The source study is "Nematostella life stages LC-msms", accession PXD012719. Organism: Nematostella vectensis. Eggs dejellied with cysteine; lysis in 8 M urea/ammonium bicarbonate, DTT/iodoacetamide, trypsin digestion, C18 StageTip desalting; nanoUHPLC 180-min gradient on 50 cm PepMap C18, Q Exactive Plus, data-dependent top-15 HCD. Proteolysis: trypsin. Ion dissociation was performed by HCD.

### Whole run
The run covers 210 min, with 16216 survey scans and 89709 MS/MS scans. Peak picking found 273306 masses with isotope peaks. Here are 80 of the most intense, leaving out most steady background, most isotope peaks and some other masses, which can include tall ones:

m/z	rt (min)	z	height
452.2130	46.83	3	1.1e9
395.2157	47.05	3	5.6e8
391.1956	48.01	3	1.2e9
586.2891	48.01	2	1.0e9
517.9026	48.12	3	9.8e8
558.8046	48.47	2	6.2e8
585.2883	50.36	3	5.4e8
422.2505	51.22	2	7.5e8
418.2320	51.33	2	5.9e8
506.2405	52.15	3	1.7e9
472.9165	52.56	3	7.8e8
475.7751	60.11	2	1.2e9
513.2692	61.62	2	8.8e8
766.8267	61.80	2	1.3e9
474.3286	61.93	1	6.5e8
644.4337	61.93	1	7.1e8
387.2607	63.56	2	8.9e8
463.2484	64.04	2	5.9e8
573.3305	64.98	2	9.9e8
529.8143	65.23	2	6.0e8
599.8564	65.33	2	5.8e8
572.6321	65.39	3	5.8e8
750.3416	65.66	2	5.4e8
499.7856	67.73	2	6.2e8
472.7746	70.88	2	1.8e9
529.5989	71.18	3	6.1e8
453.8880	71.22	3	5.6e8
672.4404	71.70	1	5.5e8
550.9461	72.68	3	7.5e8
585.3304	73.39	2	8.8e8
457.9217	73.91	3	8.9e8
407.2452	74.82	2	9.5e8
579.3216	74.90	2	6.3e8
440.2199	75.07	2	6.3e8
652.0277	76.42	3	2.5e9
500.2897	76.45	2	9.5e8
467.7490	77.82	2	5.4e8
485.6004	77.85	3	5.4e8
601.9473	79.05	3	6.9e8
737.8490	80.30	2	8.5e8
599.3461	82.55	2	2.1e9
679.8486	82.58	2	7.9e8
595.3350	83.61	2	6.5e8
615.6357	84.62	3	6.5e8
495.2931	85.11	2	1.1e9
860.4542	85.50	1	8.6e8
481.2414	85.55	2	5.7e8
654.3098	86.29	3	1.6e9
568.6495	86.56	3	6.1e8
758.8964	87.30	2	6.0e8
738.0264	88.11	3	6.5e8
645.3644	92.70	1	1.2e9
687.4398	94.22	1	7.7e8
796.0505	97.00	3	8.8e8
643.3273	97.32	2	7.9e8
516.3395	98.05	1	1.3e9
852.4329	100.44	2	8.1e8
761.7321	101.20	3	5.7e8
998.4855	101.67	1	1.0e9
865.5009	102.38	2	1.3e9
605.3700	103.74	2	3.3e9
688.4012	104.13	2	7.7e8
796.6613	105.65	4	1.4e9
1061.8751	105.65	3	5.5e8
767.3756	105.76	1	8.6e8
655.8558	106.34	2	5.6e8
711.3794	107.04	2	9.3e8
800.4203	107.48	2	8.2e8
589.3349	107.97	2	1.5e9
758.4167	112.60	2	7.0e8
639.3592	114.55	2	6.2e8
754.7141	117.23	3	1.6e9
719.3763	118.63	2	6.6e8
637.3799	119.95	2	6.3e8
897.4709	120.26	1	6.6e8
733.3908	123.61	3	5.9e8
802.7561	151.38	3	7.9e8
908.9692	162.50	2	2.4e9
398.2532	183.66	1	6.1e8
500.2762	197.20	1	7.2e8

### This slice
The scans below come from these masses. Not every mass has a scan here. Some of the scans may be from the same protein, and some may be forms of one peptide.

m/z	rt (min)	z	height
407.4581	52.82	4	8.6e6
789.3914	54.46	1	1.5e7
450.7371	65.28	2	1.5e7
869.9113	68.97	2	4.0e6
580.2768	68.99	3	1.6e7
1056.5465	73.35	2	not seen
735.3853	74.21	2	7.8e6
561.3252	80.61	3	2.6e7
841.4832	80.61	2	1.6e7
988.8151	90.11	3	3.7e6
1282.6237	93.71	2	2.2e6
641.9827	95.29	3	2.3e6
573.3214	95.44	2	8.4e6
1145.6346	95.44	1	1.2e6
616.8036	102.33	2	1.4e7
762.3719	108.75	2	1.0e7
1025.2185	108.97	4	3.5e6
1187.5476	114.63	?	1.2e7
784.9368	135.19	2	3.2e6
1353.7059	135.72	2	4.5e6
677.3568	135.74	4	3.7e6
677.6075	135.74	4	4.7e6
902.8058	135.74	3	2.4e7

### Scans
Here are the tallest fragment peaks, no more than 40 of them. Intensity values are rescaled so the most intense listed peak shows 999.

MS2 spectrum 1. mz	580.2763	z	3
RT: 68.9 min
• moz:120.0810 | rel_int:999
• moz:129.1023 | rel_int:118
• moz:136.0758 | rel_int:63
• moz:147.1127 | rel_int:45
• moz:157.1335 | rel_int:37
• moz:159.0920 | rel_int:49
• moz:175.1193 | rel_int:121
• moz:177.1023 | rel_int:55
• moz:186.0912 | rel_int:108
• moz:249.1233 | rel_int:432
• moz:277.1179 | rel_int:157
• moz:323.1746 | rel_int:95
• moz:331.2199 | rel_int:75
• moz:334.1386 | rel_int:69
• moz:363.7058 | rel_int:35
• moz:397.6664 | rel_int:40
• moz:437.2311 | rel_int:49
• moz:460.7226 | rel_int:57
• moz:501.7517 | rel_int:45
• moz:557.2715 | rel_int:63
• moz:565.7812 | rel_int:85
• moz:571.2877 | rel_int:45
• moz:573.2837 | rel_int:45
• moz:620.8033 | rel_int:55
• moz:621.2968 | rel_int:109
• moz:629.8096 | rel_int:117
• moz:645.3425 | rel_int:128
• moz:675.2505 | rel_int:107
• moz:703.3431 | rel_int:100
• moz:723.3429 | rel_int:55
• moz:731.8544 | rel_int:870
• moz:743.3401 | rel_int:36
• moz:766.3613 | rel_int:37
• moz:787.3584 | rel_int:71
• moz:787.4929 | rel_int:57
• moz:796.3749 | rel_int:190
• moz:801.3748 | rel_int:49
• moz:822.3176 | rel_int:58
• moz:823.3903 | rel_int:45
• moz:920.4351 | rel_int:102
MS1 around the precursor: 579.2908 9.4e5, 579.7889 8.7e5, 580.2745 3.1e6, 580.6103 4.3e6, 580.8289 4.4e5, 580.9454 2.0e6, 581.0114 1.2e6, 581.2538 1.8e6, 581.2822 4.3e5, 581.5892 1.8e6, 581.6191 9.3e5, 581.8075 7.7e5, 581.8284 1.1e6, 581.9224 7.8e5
Candidates: {"FEGFQQELDANERR": 0.99}
Source protein: Spectrin beta chain (NEMVEDRAFT_v1g165235, A7S1C0)
Fragment ions: 175.1193 [y1], 331.2199 [y2], 645.3425 [y5], 323.1746 [y5(2+)], 437.2311 [y7(2+)], 501.7517 [y8(2+)], 565.7812 [y9(2+)], 629.8096 [y10(2+)], 703.3431 [y11(2+)], 731.8544 [y12(2+)], 796.3749 [y13(2+)], 277.1179 [b2], 334.1386 [b3], 743.3401 [y6-NH3], 620.8033 [y10-H2O(2+)], 621.2968 [y10-NH3(2+)], 723.3429 [y12-NH3(2+)], 249.1233 [a2], 120.0810 [imm. F]
Further peaks fit a co-eluting peptide: C(cam)DRNEFPGNQWYR [z=3] - 675.2505 [b5], 766.3613 [y5], 822.3176 [b6], 920.4351 [y7]

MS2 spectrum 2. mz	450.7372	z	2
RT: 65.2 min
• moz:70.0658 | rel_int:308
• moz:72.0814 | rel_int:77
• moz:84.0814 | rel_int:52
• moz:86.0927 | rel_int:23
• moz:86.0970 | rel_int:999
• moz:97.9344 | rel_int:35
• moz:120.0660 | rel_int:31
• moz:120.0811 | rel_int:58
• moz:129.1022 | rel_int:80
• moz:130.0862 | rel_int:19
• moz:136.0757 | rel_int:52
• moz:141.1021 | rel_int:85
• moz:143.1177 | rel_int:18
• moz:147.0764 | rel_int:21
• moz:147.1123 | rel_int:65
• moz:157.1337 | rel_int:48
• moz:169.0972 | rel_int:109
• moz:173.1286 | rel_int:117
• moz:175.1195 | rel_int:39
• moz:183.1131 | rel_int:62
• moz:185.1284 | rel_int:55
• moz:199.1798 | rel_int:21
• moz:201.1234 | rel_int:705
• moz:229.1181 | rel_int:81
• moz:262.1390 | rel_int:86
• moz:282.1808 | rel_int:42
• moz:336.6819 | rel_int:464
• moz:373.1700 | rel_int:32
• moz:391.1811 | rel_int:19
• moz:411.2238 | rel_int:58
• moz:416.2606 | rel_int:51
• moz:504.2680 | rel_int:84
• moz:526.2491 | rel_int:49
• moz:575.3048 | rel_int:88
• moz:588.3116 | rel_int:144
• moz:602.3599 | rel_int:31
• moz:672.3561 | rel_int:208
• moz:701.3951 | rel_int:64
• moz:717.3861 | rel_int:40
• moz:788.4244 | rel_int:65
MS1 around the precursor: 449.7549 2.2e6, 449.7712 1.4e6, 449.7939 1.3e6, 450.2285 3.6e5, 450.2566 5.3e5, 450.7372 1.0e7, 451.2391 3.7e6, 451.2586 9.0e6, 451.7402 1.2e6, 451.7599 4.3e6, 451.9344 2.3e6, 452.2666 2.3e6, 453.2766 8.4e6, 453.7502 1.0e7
Candidates: {"DLPALEDK": 0.99}
Source protein: Spectrin beta chain (NEMVEDRAFT_v1g165235, A7S1C0)
Fragment ions: 147.1123 [y1], 262.1390 [y2], 391.1811 [y3], 504.2680 [y4], 575.3048 [y5], 672.3561 [y6], 336.6819 [y6(2+)], 229.1181 [b2], 129.1022 [y1-H2O], 130.0862 [y1-NH3], 373.1700 [y3-H2O], 201.1234 [a2], 141.1021 [int. PA-CO], 157.1337 [int. AL-CO], 169.0972 [int. PA], 185.1284 [int. AL], 282.1808 [int. LPA], 411.2238 [int. PALE], 526.2491 [int. PALED], 70.0658 [imm. P], 84.0814 [imm. K-NH3], 86.0970 [imm. L/I]

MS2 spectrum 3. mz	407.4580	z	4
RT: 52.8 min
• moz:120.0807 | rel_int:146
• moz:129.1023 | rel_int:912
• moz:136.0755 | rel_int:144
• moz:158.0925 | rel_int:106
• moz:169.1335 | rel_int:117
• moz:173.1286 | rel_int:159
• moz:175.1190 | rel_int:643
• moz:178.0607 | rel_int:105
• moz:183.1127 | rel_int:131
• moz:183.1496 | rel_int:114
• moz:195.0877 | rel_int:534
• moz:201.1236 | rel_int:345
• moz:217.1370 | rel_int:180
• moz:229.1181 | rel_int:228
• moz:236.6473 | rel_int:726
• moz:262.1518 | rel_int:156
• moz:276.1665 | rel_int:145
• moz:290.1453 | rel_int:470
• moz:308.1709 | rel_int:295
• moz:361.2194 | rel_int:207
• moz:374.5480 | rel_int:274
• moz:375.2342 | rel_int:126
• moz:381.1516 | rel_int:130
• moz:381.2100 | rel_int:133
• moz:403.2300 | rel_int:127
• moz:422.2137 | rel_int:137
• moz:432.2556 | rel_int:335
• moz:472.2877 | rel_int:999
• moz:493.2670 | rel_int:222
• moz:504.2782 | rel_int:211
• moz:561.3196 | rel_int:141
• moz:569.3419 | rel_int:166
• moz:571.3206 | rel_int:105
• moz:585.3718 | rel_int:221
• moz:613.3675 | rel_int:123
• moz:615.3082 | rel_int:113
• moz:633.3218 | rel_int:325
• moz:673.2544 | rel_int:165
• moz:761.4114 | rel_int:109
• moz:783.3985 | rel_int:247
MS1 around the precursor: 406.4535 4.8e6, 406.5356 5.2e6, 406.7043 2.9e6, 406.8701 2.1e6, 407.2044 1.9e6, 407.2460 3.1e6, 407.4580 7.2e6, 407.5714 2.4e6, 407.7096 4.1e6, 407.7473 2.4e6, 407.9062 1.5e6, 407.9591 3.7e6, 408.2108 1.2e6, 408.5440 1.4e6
Candidates: {"GHINSDEIKETIDR": 0.99}
Source protein: Spectrin beta chain (NEMVEDRAFT_v1g165235, A7S1C0)
Fragment ions: 175.1190 [y1], 290.1453 [y2], 403.2300 [y3], 504.2782 [y4], 633.3218 [y5], 761.4114 [y6], 381.2100 [y6(2+)], 195.0877 [b2], 308.1709 [b3], 422.2137 [b4], 158.0925 [y1-NH3], 615.3082 [y5-H2O], 493.2670 [y8-H2O(2+)]

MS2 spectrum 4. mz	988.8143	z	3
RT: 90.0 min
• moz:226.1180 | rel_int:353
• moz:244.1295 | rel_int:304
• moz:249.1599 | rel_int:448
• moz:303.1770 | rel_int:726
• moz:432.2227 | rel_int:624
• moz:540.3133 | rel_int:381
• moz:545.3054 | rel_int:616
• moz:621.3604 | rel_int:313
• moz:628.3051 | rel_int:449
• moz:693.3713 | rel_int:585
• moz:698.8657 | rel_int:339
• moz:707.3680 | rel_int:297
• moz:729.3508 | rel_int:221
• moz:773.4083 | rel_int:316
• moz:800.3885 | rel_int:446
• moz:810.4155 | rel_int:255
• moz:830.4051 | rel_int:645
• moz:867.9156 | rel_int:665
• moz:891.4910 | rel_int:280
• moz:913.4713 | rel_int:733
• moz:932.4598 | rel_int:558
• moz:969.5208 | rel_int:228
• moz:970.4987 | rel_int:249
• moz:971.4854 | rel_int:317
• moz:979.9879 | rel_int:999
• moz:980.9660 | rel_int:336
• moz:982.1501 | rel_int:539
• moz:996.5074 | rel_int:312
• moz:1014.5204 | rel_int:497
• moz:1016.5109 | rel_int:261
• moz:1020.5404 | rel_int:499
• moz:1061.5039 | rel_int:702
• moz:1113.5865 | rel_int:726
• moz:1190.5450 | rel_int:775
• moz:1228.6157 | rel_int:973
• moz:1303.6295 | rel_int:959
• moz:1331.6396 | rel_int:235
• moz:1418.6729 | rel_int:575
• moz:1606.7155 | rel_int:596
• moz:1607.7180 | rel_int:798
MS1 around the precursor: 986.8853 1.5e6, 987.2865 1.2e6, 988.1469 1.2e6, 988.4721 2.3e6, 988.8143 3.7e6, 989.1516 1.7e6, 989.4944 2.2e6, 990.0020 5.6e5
Candidates: {"ENRLDTALTVDKGMDLEEC(cam)QVIEQR as its M+2 isotope": 0.99}
Source protein: Spectrin beta chain (NEMVEDRAFT_v1g165235, A7S1C0)
Fragment ions: 303.1770 [y2], 432.2227 [y3], 545.3054 [y4], 932.4598 [y7], 1061.5039 [y8], 1190.5450 [y9], 1303.6295 [y10], 1606.7155 [y13], 867.9156 [y14(2+)], 628.3051 [b5], 729.3508 [b6], 800.3885 [b7], 913.4713 [b8], 1014.5204 [b9], 1113.5865 [b10], 1228.6157 [b11], 707.3680 [b13(2+)], 830.4051 [b15(2+)], 996.5074 [b9-H2O], 982.1501 [precursor-H2O(3+)], 244.1295 [int. DK], 1607.7180 [y13 isotope]

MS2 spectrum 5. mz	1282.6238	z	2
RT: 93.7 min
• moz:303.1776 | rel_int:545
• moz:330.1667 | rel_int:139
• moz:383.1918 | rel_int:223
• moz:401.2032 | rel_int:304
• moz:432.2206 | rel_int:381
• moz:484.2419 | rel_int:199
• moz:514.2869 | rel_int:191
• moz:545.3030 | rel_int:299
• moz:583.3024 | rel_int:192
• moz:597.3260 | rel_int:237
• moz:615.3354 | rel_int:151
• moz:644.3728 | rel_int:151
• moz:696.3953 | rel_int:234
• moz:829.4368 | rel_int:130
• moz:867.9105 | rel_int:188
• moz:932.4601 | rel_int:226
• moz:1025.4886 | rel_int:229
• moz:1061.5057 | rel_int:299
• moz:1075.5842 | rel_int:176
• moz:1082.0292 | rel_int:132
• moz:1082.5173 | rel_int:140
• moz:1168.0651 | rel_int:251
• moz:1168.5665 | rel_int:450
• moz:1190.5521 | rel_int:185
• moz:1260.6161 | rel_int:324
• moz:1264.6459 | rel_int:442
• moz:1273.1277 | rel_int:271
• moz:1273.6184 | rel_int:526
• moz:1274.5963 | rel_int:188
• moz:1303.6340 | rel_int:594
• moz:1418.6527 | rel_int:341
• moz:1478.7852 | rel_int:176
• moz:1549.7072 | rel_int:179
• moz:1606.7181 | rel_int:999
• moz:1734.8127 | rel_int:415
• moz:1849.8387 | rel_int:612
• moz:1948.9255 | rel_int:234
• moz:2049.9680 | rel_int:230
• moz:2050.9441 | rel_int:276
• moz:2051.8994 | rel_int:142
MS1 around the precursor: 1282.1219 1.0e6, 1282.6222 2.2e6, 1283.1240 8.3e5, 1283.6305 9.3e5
Candidates: {"LDTALTVDKGMDLEEC(cam)QVIEQR as its M+1 isotope": 0.99}
Source protein: Spectrin beta chain (NEMVEDRAFT_v1g165235, A7S1C0)
Fragment ions: 303.1776 [y2], 432.2206 [y3], 545.3030 [y4], 644.3728 [y5], 932.4601 [y7], 1061.5057 [y8], 1190.5521 [y9], 1303.6340 [y10], 1418.6527 [y11], 1549.7072 [y12], 1606.7181 [y13], 1734.8127 [y14], 867.9105 [y14(2+)], 1849.8387 [y15], 1948.9255 [y16], 2049.9680 [y17], 1025.4886 [y17(2+)], 1082.0292 [y18(2+)], 1168.0651 [y20(2+)], 330.1667 [b3], 401.2032 [b4], 514.2869 [b5], 615.3354 [b6], 829.4368 [b8], 1260.6161 [b12], 383.1918 [b4-H2O], 597.3260 [b6-H2O], 696.3953 [b7-H2O], 1273.1277 [precursor-H2O(2+)], 1273.6184 [precursor-NH3(2+)], 1168.5665 [y20(2+) isotope]

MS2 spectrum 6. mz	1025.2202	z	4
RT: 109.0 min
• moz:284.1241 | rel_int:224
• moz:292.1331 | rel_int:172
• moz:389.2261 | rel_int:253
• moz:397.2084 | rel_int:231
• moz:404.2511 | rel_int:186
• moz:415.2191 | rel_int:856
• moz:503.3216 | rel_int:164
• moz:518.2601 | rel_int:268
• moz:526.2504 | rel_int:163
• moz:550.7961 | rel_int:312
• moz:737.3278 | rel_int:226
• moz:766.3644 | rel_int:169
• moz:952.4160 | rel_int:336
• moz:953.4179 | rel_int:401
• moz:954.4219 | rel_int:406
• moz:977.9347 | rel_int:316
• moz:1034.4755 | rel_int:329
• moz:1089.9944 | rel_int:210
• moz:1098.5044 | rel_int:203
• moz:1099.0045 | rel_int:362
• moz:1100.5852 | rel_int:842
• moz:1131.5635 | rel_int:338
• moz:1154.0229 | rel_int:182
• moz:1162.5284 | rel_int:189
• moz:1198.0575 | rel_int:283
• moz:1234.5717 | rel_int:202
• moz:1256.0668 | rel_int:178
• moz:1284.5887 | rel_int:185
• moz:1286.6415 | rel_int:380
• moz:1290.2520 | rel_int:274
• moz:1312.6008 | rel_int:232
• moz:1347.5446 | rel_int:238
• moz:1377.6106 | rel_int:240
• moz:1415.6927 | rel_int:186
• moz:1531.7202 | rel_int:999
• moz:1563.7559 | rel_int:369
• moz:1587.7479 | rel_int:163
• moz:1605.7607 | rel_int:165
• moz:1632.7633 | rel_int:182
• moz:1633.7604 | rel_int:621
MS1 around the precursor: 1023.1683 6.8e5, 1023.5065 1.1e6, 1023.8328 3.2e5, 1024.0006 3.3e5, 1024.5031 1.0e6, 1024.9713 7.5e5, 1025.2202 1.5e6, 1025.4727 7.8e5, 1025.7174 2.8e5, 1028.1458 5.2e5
Candidates: {"DLPALEDKC(cam)TSLENDAQQLC(cam)SEYEGEPEEEIVKEK as its M+2 isotope": 0.85, "DLPALEDKC(cam)TSLEN(deam)DAQQLC(cam)SEYEGEPEEEIVKEK as its M+1 isotope": 0.05}
A deamidated peptide is hard to tell from a heavier isotope of the unmodified one.
Source protein: Spectrin beta chain (NEMVEDRAFT_v1g165235, A7S1C0)
Fragment ions (first sequence): 404.2511 [y3], 503.3216 [y4], 1100.5852 [y9], 550.7961 [y9(2+)], 1286.6415 [y11], 1415.6927 [y12], 977.9347 [y16(2+)], 1034.4755 [y17(2+)], 1098.5044 [y18(2+)], 1162.5284 [y19(2+)], 1198.0575 [y20(2+)], 1312.6008 [y22(2+)], 397.2084 [b4], 1089.9944 [y18-NH3(2+)], 1154.0229 [y19-NH3(2+)], 284.1241 [int. GEP], 526.2504 [int. PALED], 1099.0045 [y18(2+) isotope]

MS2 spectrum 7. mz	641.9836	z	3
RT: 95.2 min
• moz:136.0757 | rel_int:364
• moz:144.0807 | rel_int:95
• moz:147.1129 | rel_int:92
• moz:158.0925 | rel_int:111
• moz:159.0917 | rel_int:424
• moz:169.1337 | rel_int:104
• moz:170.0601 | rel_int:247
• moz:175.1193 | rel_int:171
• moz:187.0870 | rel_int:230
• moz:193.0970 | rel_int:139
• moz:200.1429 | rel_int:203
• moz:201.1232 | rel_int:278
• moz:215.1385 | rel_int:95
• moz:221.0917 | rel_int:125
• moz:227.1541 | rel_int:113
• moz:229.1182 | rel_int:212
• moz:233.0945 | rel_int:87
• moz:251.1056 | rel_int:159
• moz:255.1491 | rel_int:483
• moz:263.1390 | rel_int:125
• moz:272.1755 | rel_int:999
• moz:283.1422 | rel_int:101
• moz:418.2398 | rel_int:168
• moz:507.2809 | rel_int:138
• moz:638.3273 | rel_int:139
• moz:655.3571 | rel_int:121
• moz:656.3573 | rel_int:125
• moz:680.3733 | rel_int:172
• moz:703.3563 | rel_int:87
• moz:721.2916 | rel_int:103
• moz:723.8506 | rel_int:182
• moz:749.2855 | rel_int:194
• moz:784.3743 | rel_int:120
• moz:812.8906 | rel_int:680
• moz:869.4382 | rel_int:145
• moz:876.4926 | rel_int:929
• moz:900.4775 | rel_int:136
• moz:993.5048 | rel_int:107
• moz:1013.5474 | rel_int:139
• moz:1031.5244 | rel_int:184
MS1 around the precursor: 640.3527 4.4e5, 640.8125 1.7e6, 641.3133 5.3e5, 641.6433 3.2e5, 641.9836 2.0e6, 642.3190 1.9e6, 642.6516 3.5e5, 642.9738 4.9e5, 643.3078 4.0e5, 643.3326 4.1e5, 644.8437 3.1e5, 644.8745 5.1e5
Candidates: {"EAYIVETWIDERENR as its M+1 isotope": 0.45}
Source protein: Spectrin beta chain (NEMVEDRAFT_v1g165235, A7S1C0), if the peptide is right
Fragment ions: 175.1193 [y1], 703.3563 [y5], 723.8506 [y11(2+)], 158.0925 [y1-NH3], 136.0757 [imm. Y], 159.0917 [imm. W]

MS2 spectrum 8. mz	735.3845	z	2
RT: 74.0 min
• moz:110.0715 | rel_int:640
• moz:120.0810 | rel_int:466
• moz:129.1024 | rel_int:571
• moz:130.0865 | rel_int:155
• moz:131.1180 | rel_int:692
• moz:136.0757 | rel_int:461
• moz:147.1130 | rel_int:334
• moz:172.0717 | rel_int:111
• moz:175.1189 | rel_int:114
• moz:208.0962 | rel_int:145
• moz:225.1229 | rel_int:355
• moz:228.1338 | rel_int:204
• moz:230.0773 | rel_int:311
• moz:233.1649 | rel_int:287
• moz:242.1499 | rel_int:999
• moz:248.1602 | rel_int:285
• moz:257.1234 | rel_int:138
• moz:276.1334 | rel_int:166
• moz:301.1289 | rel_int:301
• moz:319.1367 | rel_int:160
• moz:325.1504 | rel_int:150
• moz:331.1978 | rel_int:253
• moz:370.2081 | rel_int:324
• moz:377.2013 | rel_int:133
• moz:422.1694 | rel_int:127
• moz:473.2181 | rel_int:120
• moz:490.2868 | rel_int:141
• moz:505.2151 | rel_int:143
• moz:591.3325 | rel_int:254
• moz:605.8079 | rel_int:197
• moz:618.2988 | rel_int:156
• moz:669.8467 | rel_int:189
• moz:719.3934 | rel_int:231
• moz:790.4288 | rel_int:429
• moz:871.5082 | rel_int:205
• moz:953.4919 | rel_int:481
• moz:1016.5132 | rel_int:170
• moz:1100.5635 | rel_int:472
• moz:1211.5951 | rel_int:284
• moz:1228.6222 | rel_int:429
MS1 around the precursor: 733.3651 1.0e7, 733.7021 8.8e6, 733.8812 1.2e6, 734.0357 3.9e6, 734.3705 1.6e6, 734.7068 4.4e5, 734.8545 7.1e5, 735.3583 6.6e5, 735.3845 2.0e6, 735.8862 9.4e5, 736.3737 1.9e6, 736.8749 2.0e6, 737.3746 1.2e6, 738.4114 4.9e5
Candidates: {"LQQFYAQTLETK": 0.99}
Source protein: Spectrin beta chain (NEMVEDRAFT_v1g165235, A7S1C0)
Fragment ions: 147.1130 [y1], 248.1602 [y2], 377.2013 [y3], 490.2868 [y4], 591.3325 [y5], 719.3934 [y6], 790.4288 [y7], 953.4919 [y8], 1100.5635 [y9], 1228.6222 [y10], 242.1499 [b2], 370.2081 [b3], 129.1024 [y1-H2O], 130.0865 [y1-NH3], 1211.5951 [y10-NH3], 605.8079 [y10-H2O(2+)], 225.1229 [b2-NH3], 257.1234 [int. QQ], 276.1334 [int. QF], 120.0810 [imm. F], 136.0757 [imm. Y]

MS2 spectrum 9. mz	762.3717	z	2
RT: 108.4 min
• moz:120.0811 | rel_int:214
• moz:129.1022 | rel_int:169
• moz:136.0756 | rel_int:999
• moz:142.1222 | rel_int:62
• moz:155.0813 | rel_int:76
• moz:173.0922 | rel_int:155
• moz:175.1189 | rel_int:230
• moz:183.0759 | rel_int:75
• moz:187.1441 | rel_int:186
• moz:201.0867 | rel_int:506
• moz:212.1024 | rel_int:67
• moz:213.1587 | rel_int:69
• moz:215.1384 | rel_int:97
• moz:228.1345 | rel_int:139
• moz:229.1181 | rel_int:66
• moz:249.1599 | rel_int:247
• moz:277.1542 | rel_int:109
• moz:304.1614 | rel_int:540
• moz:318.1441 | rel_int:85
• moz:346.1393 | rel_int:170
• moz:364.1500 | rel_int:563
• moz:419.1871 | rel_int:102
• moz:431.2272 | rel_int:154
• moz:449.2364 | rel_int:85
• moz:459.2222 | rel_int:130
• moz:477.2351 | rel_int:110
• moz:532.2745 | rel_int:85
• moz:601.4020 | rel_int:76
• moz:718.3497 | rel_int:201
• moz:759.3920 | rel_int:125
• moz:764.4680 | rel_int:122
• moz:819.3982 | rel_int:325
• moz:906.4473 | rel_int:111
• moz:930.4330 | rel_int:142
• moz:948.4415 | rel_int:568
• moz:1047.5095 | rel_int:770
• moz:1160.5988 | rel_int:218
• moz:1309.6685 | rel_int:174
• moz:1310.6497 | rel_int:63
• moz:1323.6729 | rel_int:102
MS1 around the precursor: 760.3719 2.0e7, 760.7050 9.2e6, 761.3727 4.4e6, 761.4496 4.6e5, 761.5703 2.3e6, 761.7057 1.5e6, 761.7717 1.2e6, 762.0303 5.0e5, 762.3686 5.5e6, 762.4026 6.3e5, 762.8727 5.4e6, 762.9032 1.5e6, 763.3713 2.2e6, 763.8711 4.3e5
Candidates: {"EAYIVETWIDER": 0.99}
Source protein: Spectrin beta chain (NEMVEDRAFT_v1g165235, A7S1C0)
Fragment ions: 175.1189 [y1], 304.1614 [y2], 419.1871 [y3], 532.2745 [y4], 718.3497 [y5], 819.3982 [y6], 948.4415 [y7], 1047.5095 [y8], 1160.5988 [y9], 201.0867 [b2], 364.1500 [b3], 477.2351 [b4], 930.4330 [y7-H2O], 183.0759 [b2-H2O], 346.1393 [b3-H2O], 459.2222 [b4-H2O], 173.0922 [a2], 449.2364 [a4], 213.1587 [int. IV], 229.1181 [int. VE], 249.1599 [int. YI-CO], 277.1542 [int. YI], 136.0756 [imm. Y]

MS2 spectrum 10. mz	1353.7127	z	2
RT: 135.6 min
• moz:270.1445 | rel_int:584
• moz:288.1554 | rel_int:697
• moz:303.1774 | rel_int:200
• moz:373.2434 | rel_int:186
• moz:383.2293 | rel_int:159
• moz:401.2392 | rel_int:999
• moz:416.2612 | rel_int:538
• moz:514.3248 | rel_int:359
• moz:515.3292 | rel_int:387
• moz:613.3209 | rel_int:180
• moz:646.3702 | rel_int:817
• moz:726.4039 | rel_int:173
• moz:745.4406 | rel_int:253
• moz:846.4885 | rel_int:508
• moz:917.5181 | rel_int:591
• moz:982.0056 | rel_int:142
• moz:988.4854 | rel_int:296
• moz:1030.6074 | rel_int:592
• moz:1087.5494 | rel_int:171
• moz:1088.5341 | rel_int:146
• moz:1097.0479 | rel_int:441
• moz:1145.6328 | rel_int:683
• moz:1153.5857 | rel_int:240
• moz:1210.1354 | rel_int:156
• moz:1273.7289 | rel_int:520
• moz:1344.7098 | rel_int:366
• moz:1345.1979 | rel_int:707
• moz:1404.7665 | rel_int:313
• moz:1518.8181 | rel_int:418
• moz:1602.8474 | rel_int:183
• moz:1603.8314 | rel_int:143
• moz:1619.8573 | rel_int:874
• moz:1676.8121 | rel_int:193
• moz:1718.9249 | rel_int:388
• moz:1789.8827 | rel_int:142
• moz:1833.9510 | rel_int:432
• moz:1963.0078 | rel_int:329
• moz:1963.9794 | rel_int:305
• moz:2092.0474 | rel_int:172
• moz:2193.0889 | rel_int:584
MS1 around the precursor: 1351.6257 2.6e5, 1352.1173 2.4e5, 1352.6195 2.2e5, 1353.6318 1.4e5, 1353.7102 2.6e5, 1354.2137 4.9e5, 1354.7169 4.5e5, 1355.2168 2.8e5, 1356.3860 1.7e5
Candidates: {"SSLLITEEDVTNMKDLATVMVLQR": 0.99}
Source protein: Spectrin beta chain (NEMVEDRAFT_v1g165235, A7S1C0)
Fragment ions: 303.1774 [y2], 416.2612 [y3], 515.3292 [y4], 646.3702 [y5], 745.4406 [y6], 846.4885 [y7], 917.5181 [y8], 1030.6074 [y9], 1145.6328 [y10], 1273.7289 [y11], 1404.7665 [y12], 1518.8181 [y13], 1619.8573 [y14], 1718.9249 [y15], 1833.9510 [y16], 1963.0078 [y17], 982.0056 [y17(2+)], 2092.0474 [y18], 2193.0889 [y19], 1097.0479 [y19(2+)], 1153.5857 [y20(2+)], 1210.1354 [y21(2+)], 288.1554 [b3], 401.2392 [b4], 514.3248 [b5], 988.4854 [b9], 1087.5494 [b10], 1676.8121 [b15], 1789.8827 [b16], 1602.8474 [y14-NH3], 1088.5341 [y19-NH3(2+)], 270.1445 [b3-H2O], 383.2293 [b4-H2O], 726.4039 [b7-H2O], 373.2434 [a4], 1344.7098 [precursor-H2O(2+)], 1345.1979 [precursor-NH3(2+)]

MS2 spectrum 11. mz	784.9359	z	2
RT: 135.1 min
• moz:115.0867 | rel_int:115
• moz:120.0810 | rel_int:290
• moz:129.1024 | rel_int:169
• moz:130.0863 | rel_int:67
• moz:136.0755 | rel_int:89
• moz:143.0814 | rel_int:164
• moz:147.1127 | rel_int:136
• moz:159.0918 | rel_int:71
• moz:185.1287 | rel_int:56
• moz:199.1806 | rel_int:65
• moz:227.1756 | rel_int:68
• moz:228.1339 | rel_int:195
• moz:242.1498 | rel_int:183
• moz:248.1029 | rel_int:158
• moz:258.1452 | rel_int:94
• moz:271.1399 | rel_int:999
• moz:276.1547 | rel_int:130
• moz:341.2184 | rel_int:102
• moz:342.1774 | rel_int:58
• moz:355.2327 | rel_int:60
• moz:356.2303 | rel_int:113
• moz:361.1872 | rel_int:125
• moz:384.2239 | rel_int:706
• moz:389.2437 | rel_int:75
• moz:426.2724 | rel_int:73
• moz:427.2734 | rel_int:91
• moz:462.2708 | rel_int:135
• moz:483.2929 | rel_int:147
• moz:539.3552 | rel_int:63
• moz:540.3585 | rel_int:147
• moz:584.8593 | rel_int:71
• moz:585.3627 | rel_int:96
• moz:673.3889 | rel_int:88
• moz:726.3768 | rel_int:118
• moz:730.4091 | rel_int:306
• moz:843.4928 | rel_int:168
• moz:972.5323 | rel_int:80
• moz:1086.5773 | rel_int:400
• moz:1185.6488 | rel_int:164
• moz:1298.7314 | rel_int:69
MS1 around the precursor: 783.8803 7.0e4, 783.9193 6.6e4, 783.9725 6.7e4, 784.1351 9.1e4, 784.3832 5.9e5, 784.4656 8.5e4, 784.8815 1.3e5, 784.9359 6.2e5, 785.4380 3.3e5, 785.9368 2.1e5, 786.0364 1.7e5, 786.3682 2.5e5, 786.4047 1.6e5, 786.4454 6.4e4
Candidates: {"(carb)-VQLVNELGGNLIEK": 0.90}
Source protein: Spectrin beta chain (NEMVEDRAFT_v1g165235, A7S1C0)
Fragment ions: 147.1127 [y1], 276.1547 [y2], 389.2437 [y3], 673.3889 [y6], 730.4091 [y7], 843.4928 [y8], 972.5323 [y9], 1086.5773 [y10], 1185.6488 [y11], 1298.7314 [y12], 143.0814 [b1], 271.1399 [b2], 384.2239 [b3], 483.2929 [b4], 726.3768 [b6], 129.1024 [y1-H2O], 130.0863 [y1-NH3], 258.1452 [y2-H2O], 115.0867 [a1], 356.2303 [a3], 199.1806 [int. LI-CO], 227.1756 [int. LI], 228.1339 [int. NL], 242.1498 [int. QL], 341.2184 [int. QLV], 342.1774 [int. LGGN]

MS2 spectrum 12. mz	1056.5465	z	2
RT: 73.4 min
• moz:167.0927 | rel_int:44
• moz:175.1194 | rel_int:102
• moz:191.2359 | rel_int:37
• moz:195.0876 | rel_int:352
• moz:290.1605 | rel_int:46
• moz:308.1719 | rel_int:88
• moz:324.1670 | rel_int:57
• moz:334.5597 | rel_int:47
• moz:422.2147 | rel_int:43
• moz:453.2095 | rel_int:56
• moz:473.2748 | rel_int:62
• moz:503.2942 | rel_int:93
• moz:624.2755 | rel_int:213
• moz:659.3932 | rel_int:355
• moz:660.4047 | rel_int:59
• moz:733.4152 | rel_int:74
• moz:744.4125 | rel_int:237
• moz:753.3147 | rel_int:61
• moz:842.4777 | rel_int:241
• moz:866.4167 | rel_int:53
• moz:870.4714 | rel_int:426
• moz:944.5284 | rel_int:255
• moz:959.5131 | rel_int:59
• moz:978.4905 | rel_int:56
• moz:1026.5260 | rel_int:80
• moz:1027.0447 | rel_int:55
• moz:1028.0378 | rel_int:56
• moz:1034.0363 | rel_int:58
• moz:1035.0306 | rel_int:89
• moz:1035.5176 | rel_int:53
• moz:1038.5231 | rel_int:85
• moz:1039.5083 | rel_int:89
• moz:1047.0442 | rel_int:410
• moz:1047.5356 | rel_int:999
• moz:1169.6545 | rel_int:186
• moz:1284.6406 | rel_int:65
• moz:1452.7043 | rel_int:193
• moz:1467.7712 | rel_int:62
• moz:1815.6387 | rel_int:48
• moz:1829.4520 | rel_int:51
Candidates: {"GHINSDEIKETIDRLNTR as its M+1 isotope": 0.99}
Source protein: Spectrin beta chain (NEMVEDRAFT_v1g165235, A7S1C0)
Fragment ions: 175.1194 [y1], 503.2942 [y4], 659.3932 [y5], 744.4125 [y12(2+)], 195.0876 [b2], 308.1719 [b3], 422.2147 [b4], 624.2755 [b6], 753.3147 [b7], 1452.7043 [b13], 870.4714 [y7-NH3], 290.1605 [b3-H2O], 167.0927 [a2], 1047.0442 [precursor-H2O(2+)], 1047.5356 [precursor-NH3(2+)]

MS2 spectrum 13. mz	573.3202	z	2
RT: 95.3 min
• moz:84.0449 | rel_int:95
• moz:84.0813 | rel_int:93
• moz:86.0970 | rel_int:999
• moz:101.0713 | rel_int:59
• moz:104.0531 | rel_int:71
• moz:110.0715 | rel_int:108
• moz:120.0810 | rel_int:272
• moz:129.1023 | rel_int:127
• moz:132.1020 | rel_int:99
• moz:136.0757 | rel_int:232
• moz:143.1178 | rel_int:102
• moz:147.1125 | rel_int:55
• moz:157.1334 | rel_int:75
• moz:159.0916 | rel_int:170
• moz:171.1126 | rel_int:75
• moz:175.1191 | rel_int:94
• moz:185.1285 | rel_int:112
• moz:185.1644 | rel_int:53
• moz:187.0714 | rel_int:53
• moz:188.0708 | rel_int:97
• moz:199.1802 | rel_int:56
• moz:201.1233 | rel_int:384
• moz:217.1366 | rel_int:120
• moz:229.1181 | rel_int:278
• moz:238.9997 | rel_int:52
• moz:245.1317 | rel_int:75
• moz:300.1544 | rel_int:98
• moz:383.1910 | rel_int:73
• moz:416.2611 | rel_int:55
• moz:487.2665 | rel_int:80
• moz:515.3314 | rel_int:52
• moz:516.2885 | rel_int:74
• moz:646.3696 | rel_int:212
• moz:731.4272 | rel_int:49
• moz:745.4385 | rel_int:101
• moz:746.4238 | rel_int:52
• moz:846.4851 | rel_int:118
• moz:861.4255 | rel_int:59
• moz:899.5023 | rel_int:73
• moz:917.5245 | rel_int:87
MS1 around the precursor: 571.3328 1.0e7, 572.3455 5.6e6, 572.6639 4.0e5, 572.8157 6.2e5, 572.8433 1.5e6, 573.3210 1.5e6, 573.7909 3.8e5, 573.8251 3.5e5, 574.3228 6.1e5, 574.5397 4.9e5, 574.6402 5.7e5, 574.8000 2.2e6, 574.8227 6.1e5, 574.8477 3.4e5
Relative to scan 10, the neutral mass is about 1560.78 Da lighter. The peaks in common include scan 10's y3, y4, y5, y6, y7 and y8.
Candidates: {"DLATVMVLQR": 0.99}
Source protein: Spectrin beta chain (NEMVEDRAFT_v1g165235, A7S1C0)
Fragment ions: 175.1191 [y1], 416.2611 [y3], 515.3314 [y4], 646.3696 [y5], 745.4385 [y6], 846.4851 [y7], 917.5245 [y8], 229.1181 [b2], 300.1544 [b3], 383.1910 [b4-H2O], 201.1233 [a2], 157.1334 [int. LA-CO], 185.1285 [int. LA], 84.0449 [imm. Q-NH3], 86.0970 [imm. L/I], 101.0713 [imm. Q], 104.0531 [imm. M]

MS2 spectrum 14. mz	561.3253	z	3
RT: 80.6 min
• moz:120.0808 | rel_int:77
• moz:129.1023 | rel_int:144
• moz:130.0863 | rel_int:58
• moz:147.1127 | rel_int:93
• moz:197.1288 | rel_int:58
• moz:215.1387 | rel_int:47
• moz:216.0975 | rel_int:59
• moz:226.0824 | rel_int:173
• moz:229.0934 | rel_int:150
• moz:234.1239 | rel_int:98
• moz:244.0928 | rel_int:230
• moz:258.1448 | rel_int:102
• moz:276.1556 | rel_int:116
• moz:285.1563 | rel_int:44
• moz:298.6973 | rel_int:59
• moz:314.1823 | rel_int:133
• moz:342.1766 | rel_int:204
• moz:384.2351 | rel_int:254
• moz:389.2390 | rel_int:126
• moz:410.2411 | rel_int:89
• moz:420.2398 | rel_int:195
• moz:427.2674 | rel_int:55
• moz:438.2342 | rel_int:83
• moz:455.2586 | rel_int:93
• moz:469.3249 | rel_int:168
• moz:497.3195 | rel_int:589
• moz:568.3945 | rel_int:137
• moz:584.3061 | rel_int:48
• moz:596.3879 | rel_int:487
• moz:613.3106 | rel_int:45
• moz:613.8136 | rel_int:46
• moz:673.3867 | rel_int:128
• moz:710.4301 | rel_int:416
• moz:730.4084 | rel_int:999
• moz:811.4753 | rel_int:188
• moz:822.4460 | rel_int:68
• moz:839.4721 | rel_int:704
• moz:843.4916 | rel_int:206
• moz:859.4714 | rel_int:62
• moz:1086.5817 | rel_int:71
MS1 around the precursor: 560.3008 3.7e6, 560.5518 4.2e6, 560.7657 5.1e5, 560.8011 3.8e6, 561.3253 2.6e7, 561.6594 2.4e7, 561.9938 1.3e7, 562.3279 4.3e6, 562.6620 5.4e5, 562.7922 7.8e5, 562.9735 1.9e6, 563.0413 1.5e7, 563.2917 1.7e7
Relative to scan 11, this peptide measures about 113.10 Da heavier. Shared peaks include that scan's y1, y2, y3, y6, y7, y8 and y10. Moved by the same mass: that scan's b2 to 384.2351 (b3 here), b3 to 497.3195 (b4 here), b4 to 596.3879 (b5 here), b6 to 839.4721 (b7 here).
Candidates: {"RVQLVNELGGNLIEK": 0.99}
Source protein: Spectrin beta chain (NEMVEDRAFT_v1g165235, A7S1C0)
Fragment ions: 147.1127 [y1], 276.1556 [y2], 389.2390 [y3], 673.3867 [y6], 730.4084 [y7], 843.4916 [y8], 1086.5817 [y10], 384.2351 [b3], 497.3195 [b4], 596.3879 [b5], 298.6973 [b5(2+)], 710.4301 [b6], 839.4721 [b7], 420.2398 [b7(2+)], 129.1023 [y1-H2O], 130.0863 [y1-NH3], 258.1448 [y2-H2O], 120.0808 [b2-NH3(2+)], 822.4460 [b7-NH3], 469.3249 [a4], 568.3945 [a5], 811.4753 [a7], 216.0975 [int. NE-CO], 226.0824 [int. NE-H2O], 229.0934 [int. GGN], 244.0928 [int. NE], 285.1563 [int. GNL], 342.1766 [int. LGGN], 455.2586 [int. QLVN]

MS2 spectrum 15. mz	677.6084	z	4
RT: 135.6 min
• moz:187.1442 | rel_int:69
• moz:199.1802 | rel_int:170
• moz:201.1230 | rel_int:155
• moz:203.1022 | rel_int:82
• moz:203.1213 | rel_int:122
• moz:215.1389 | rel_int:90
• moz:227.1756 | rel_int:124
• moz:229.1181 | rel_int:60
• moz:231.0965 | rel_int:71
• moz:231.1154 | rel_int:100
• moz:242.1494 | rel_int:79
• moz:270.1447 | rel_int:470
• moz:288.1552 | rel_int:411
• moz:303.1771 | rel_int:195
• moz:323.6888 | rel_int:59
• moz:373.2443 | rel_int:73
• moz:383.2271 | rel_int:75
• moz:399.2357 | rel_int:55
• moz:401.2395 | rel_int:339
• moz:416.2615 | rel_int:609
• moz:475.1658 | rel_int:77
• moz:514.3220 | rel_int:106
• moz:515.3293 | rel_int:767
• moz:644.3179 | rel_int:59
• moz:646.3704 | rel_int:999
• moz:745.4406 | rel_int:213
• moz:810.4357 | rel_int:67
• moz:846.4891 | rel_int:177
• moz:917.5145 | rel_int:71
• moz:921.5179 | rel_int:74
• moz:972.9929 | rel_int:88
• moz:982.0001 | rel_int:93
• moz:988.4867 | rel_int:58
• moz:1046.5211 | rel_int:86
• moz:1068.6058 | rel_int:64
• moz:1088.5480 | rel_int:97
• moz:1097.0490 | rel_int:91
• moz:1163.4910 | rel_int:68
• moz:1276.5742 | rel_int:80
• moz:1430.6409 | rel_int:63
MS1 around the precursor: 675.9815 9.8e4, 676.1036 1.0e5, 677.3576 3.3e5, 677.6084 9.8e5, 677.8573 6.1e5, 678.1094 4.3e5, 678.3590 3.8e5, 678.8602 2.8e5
Candidates: {"SSLLITEEDVTNMKDLATVMVLQR as its M+1 isotope": 0.99}
Source protein: Spectrin beta chain (NEMVEDRAFT_v1g165235, A7S1C0)
Fragment ions: 303.1771 [y2], 416.2615 [y3], 515.3293 [y4], 646.3704 [y5], 323.6888 [y5(2+)], 745.4406 [y6], 846.4891 [y7], 917.5145 [y8], 810.4357 [y14(2+)], 982.0001 [y17(2+)], 1046.5211 [y18(2+)], 1097.0490 [y19(2+)], 288.1552 [b3], 401.2395 [b4], 514.3220 [b5], 988.4867 [b9], 399.2357 [y3-NH3], 1088.5480 [y19-NH3(2+)], 270.1447 [b3-H2O], 383.2271 [b4-H2O], 373.2443 [a4], 187.1442 [int. IT-CO], 199.1802 [int. LL-CO], 201.1230 [int. SL], 203.1022 [int. TE-CO], 203.1213 [int. VM-CO], 215.1389 [int. IT], 227.1756 [int. LL], 229.1181 [int. DL], 231.0965 [int. TE], 231.1154 [int. VM], 242.1494 [int. LQ], 475.1658 [int. TEED]

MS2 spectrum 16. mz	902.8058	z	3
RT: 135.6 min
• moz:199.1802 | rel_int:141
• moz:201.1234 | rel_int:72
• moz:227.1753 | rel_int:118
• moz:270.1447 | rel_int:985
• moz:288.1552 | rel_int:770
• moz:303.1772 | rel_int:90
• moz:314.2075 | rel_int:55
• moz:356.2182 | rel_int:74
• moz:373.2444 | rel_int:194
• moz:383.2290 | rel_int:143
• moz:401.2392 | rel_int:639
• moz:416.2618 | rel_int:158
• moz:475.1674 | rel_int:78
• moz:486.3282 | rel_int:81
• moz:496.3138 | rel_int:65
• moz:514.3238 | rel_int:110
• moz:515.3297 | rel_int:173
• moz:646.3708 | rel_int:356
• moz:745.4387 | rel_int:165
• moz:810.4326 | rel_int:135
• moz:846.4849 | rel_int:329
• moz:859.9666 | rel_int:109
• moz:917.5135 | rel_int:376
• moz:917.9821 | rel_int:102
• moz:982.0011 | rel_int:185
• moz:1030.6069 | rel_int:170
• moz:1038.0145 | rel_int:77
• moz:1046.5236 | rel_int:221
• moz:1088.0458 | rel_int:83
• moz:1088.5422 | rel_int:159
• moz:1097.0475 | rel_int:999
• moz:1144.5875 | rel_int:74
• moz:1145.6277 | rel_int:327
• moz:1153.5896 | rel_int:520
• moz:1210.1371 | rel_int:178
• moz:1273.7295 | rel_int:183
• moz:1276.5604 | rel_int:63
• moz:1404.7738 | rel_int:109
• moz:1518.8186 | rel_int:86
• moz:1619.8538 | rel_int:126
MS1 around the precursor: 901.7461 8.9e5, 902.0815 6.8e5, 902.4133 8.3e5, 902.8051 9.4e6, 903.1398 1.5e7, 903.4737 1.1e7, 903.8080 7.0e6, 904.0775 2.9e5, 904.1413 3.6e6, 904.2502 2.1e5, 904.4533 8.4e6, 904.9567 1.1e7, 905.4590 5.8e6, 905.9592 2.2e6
The same neutral mass as scan 10, at another charge and at about the same time. Recurring here: scan 10's y11, y12, y13, y14, y17(2+), y19(2+), y20(2+) and y21(2+).
Candidates: {"SSLLITEEDVTNMKDLATVMVLQR": 0.99}
Source protein: Spectrin beta chain (NEMVEDRAFT_v1g165235, A7S1C0)
Fragment ions: 303.1772 [y2], 416.2618 [y3], 515.3297 [y4], 646.3708 [y5], 745.4387 [y6], 846.4849 [y7], 1030.6069 [y9], 1145.6277 [y10], 1273.7295 [y11], 1404.7738 [y12], 1518.8186 [y13], 1619.8538 [y14], 810.4326 [y14(2+)], 859.9666 [y15(2+)], 982.0011 [y17(2+)], 1046.5236 [y18(2+)], 1097.0475 [y19(2+)], 1153.5896 [y20(2+)], 1210.1371 [y21(2+)], 288.1552 [b3], 401.2392 [b4], 514.3238 [b5], 1038.0145 [y18-NH3(2+)], 1088.5422 [y19-NH3(2+)], 1144.5875 [y20-H2O(2+)], 270.1447 [b3-H2O], 383.2290 [b4-H2O], 496.3138 [b5-H2O], 373.2444 [a4], 486.3282 [a5], 199.1802 [int. LL-CO], 201.1234 [int. SL], 227.1753 [int. LL], 314.2075 [int. SLL], 475.1674 [int. TEED]

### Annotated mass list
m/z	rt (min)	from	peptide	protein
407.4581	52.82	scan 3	GHINSDEIKETIDR	Spectrin beta chain (A7S1C0)
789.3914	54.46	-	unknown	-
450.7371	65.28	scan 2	DLPALEDK	Spectrin beta chain (A7S1C0)
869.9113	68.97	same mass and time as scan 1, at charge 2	FEGFQQELDANERR	Spectrin beta chain (A7S1C0)
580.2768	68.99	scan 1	FEGFQQELDANERR	Spectrin beta chain (A7S1C0)
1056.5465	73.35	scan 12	GHINSDEIKETIDRLNTR as its M+1 isotope	Spectrin beta chain (A7S1C0)
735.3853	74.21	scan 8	LQQFYAQTLETK	Spectrin beta chain (A7S1C0)
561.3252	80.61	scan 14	RVQLVNELGGNLIEK	Spectrin beta chain (A7S1C0)
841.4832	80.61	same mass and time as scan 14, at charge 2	RVQLVNELGGNLIEK	Spectrin beta chain (A7S1C0)
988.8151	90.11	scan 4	ENRLDTALTVDKGMDLEEC(cam)QVIEQR as its M+2 isotope	Spectrin beta chain (A7S1C0)
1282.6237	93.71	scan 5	LDTALTVDKGMDLEEC(cam)QVIEQR as its M+1 isotope	Spectrin beta chain (A7S1C0)
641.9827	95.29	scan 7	EAYIVETWIDERENR as its M+1 isotope (only a guess)	Spectrin beta chain (A7S1C0), if the peptide is right
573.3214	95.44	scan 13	DLATVMVLQR	Spectrin beta chain (A7S1C0)
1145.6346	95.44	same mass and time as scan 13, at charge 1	DLATVMVLQR	Spectrin beta chain (A7S1C0)
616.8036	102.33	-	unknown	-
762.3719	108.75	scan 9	EAYIVETWIDER	Spectrin beta chain (A7S1C0)
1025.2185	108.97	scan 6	DLPALEDKC(cam)TSLENDAQQLC(cam)SEYEGEPEEEIVKEK as its M+2 isotope	Spectrin beta chain (A7S1C0)
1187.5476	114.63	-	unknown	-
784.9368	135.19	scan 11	(carb)-VQLVNELGGNLIEK	Spectrin beta chain (A7S1C0)
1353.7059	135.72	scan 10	SSLLITEEDVTNMKDLATVMVLQR	Spectrin beta chain (A7S1C0)
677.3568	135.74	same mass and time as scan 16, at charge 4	SSLLITEEDVTNMKDLATVMVLQR	Spectrin beta chain (A7S1C0)
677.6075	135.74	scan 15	SSLLITEEDVTNMKDLATVMVLQR as its M+1 isotope	Spectrin beta chain (A7S1C0)
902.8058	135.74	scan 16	SSLLITEEDVTNMKDLATVMVLQR	Spectrin beta chain (A7S1C0)

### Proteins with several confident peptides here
- Scans 1, 2, 3, 4, 5, 6, 8, 9, 10, 11, 12, 13, 14, 15 and 16: 13 peptides of Spectrin beta chain (NEMVEDRAFT_v1g165235, A7S1C0). These scans cover residues 830-912, 933-944, 951-974 and 982-1016 of its 2297 residues. Scan 7 may belong here too.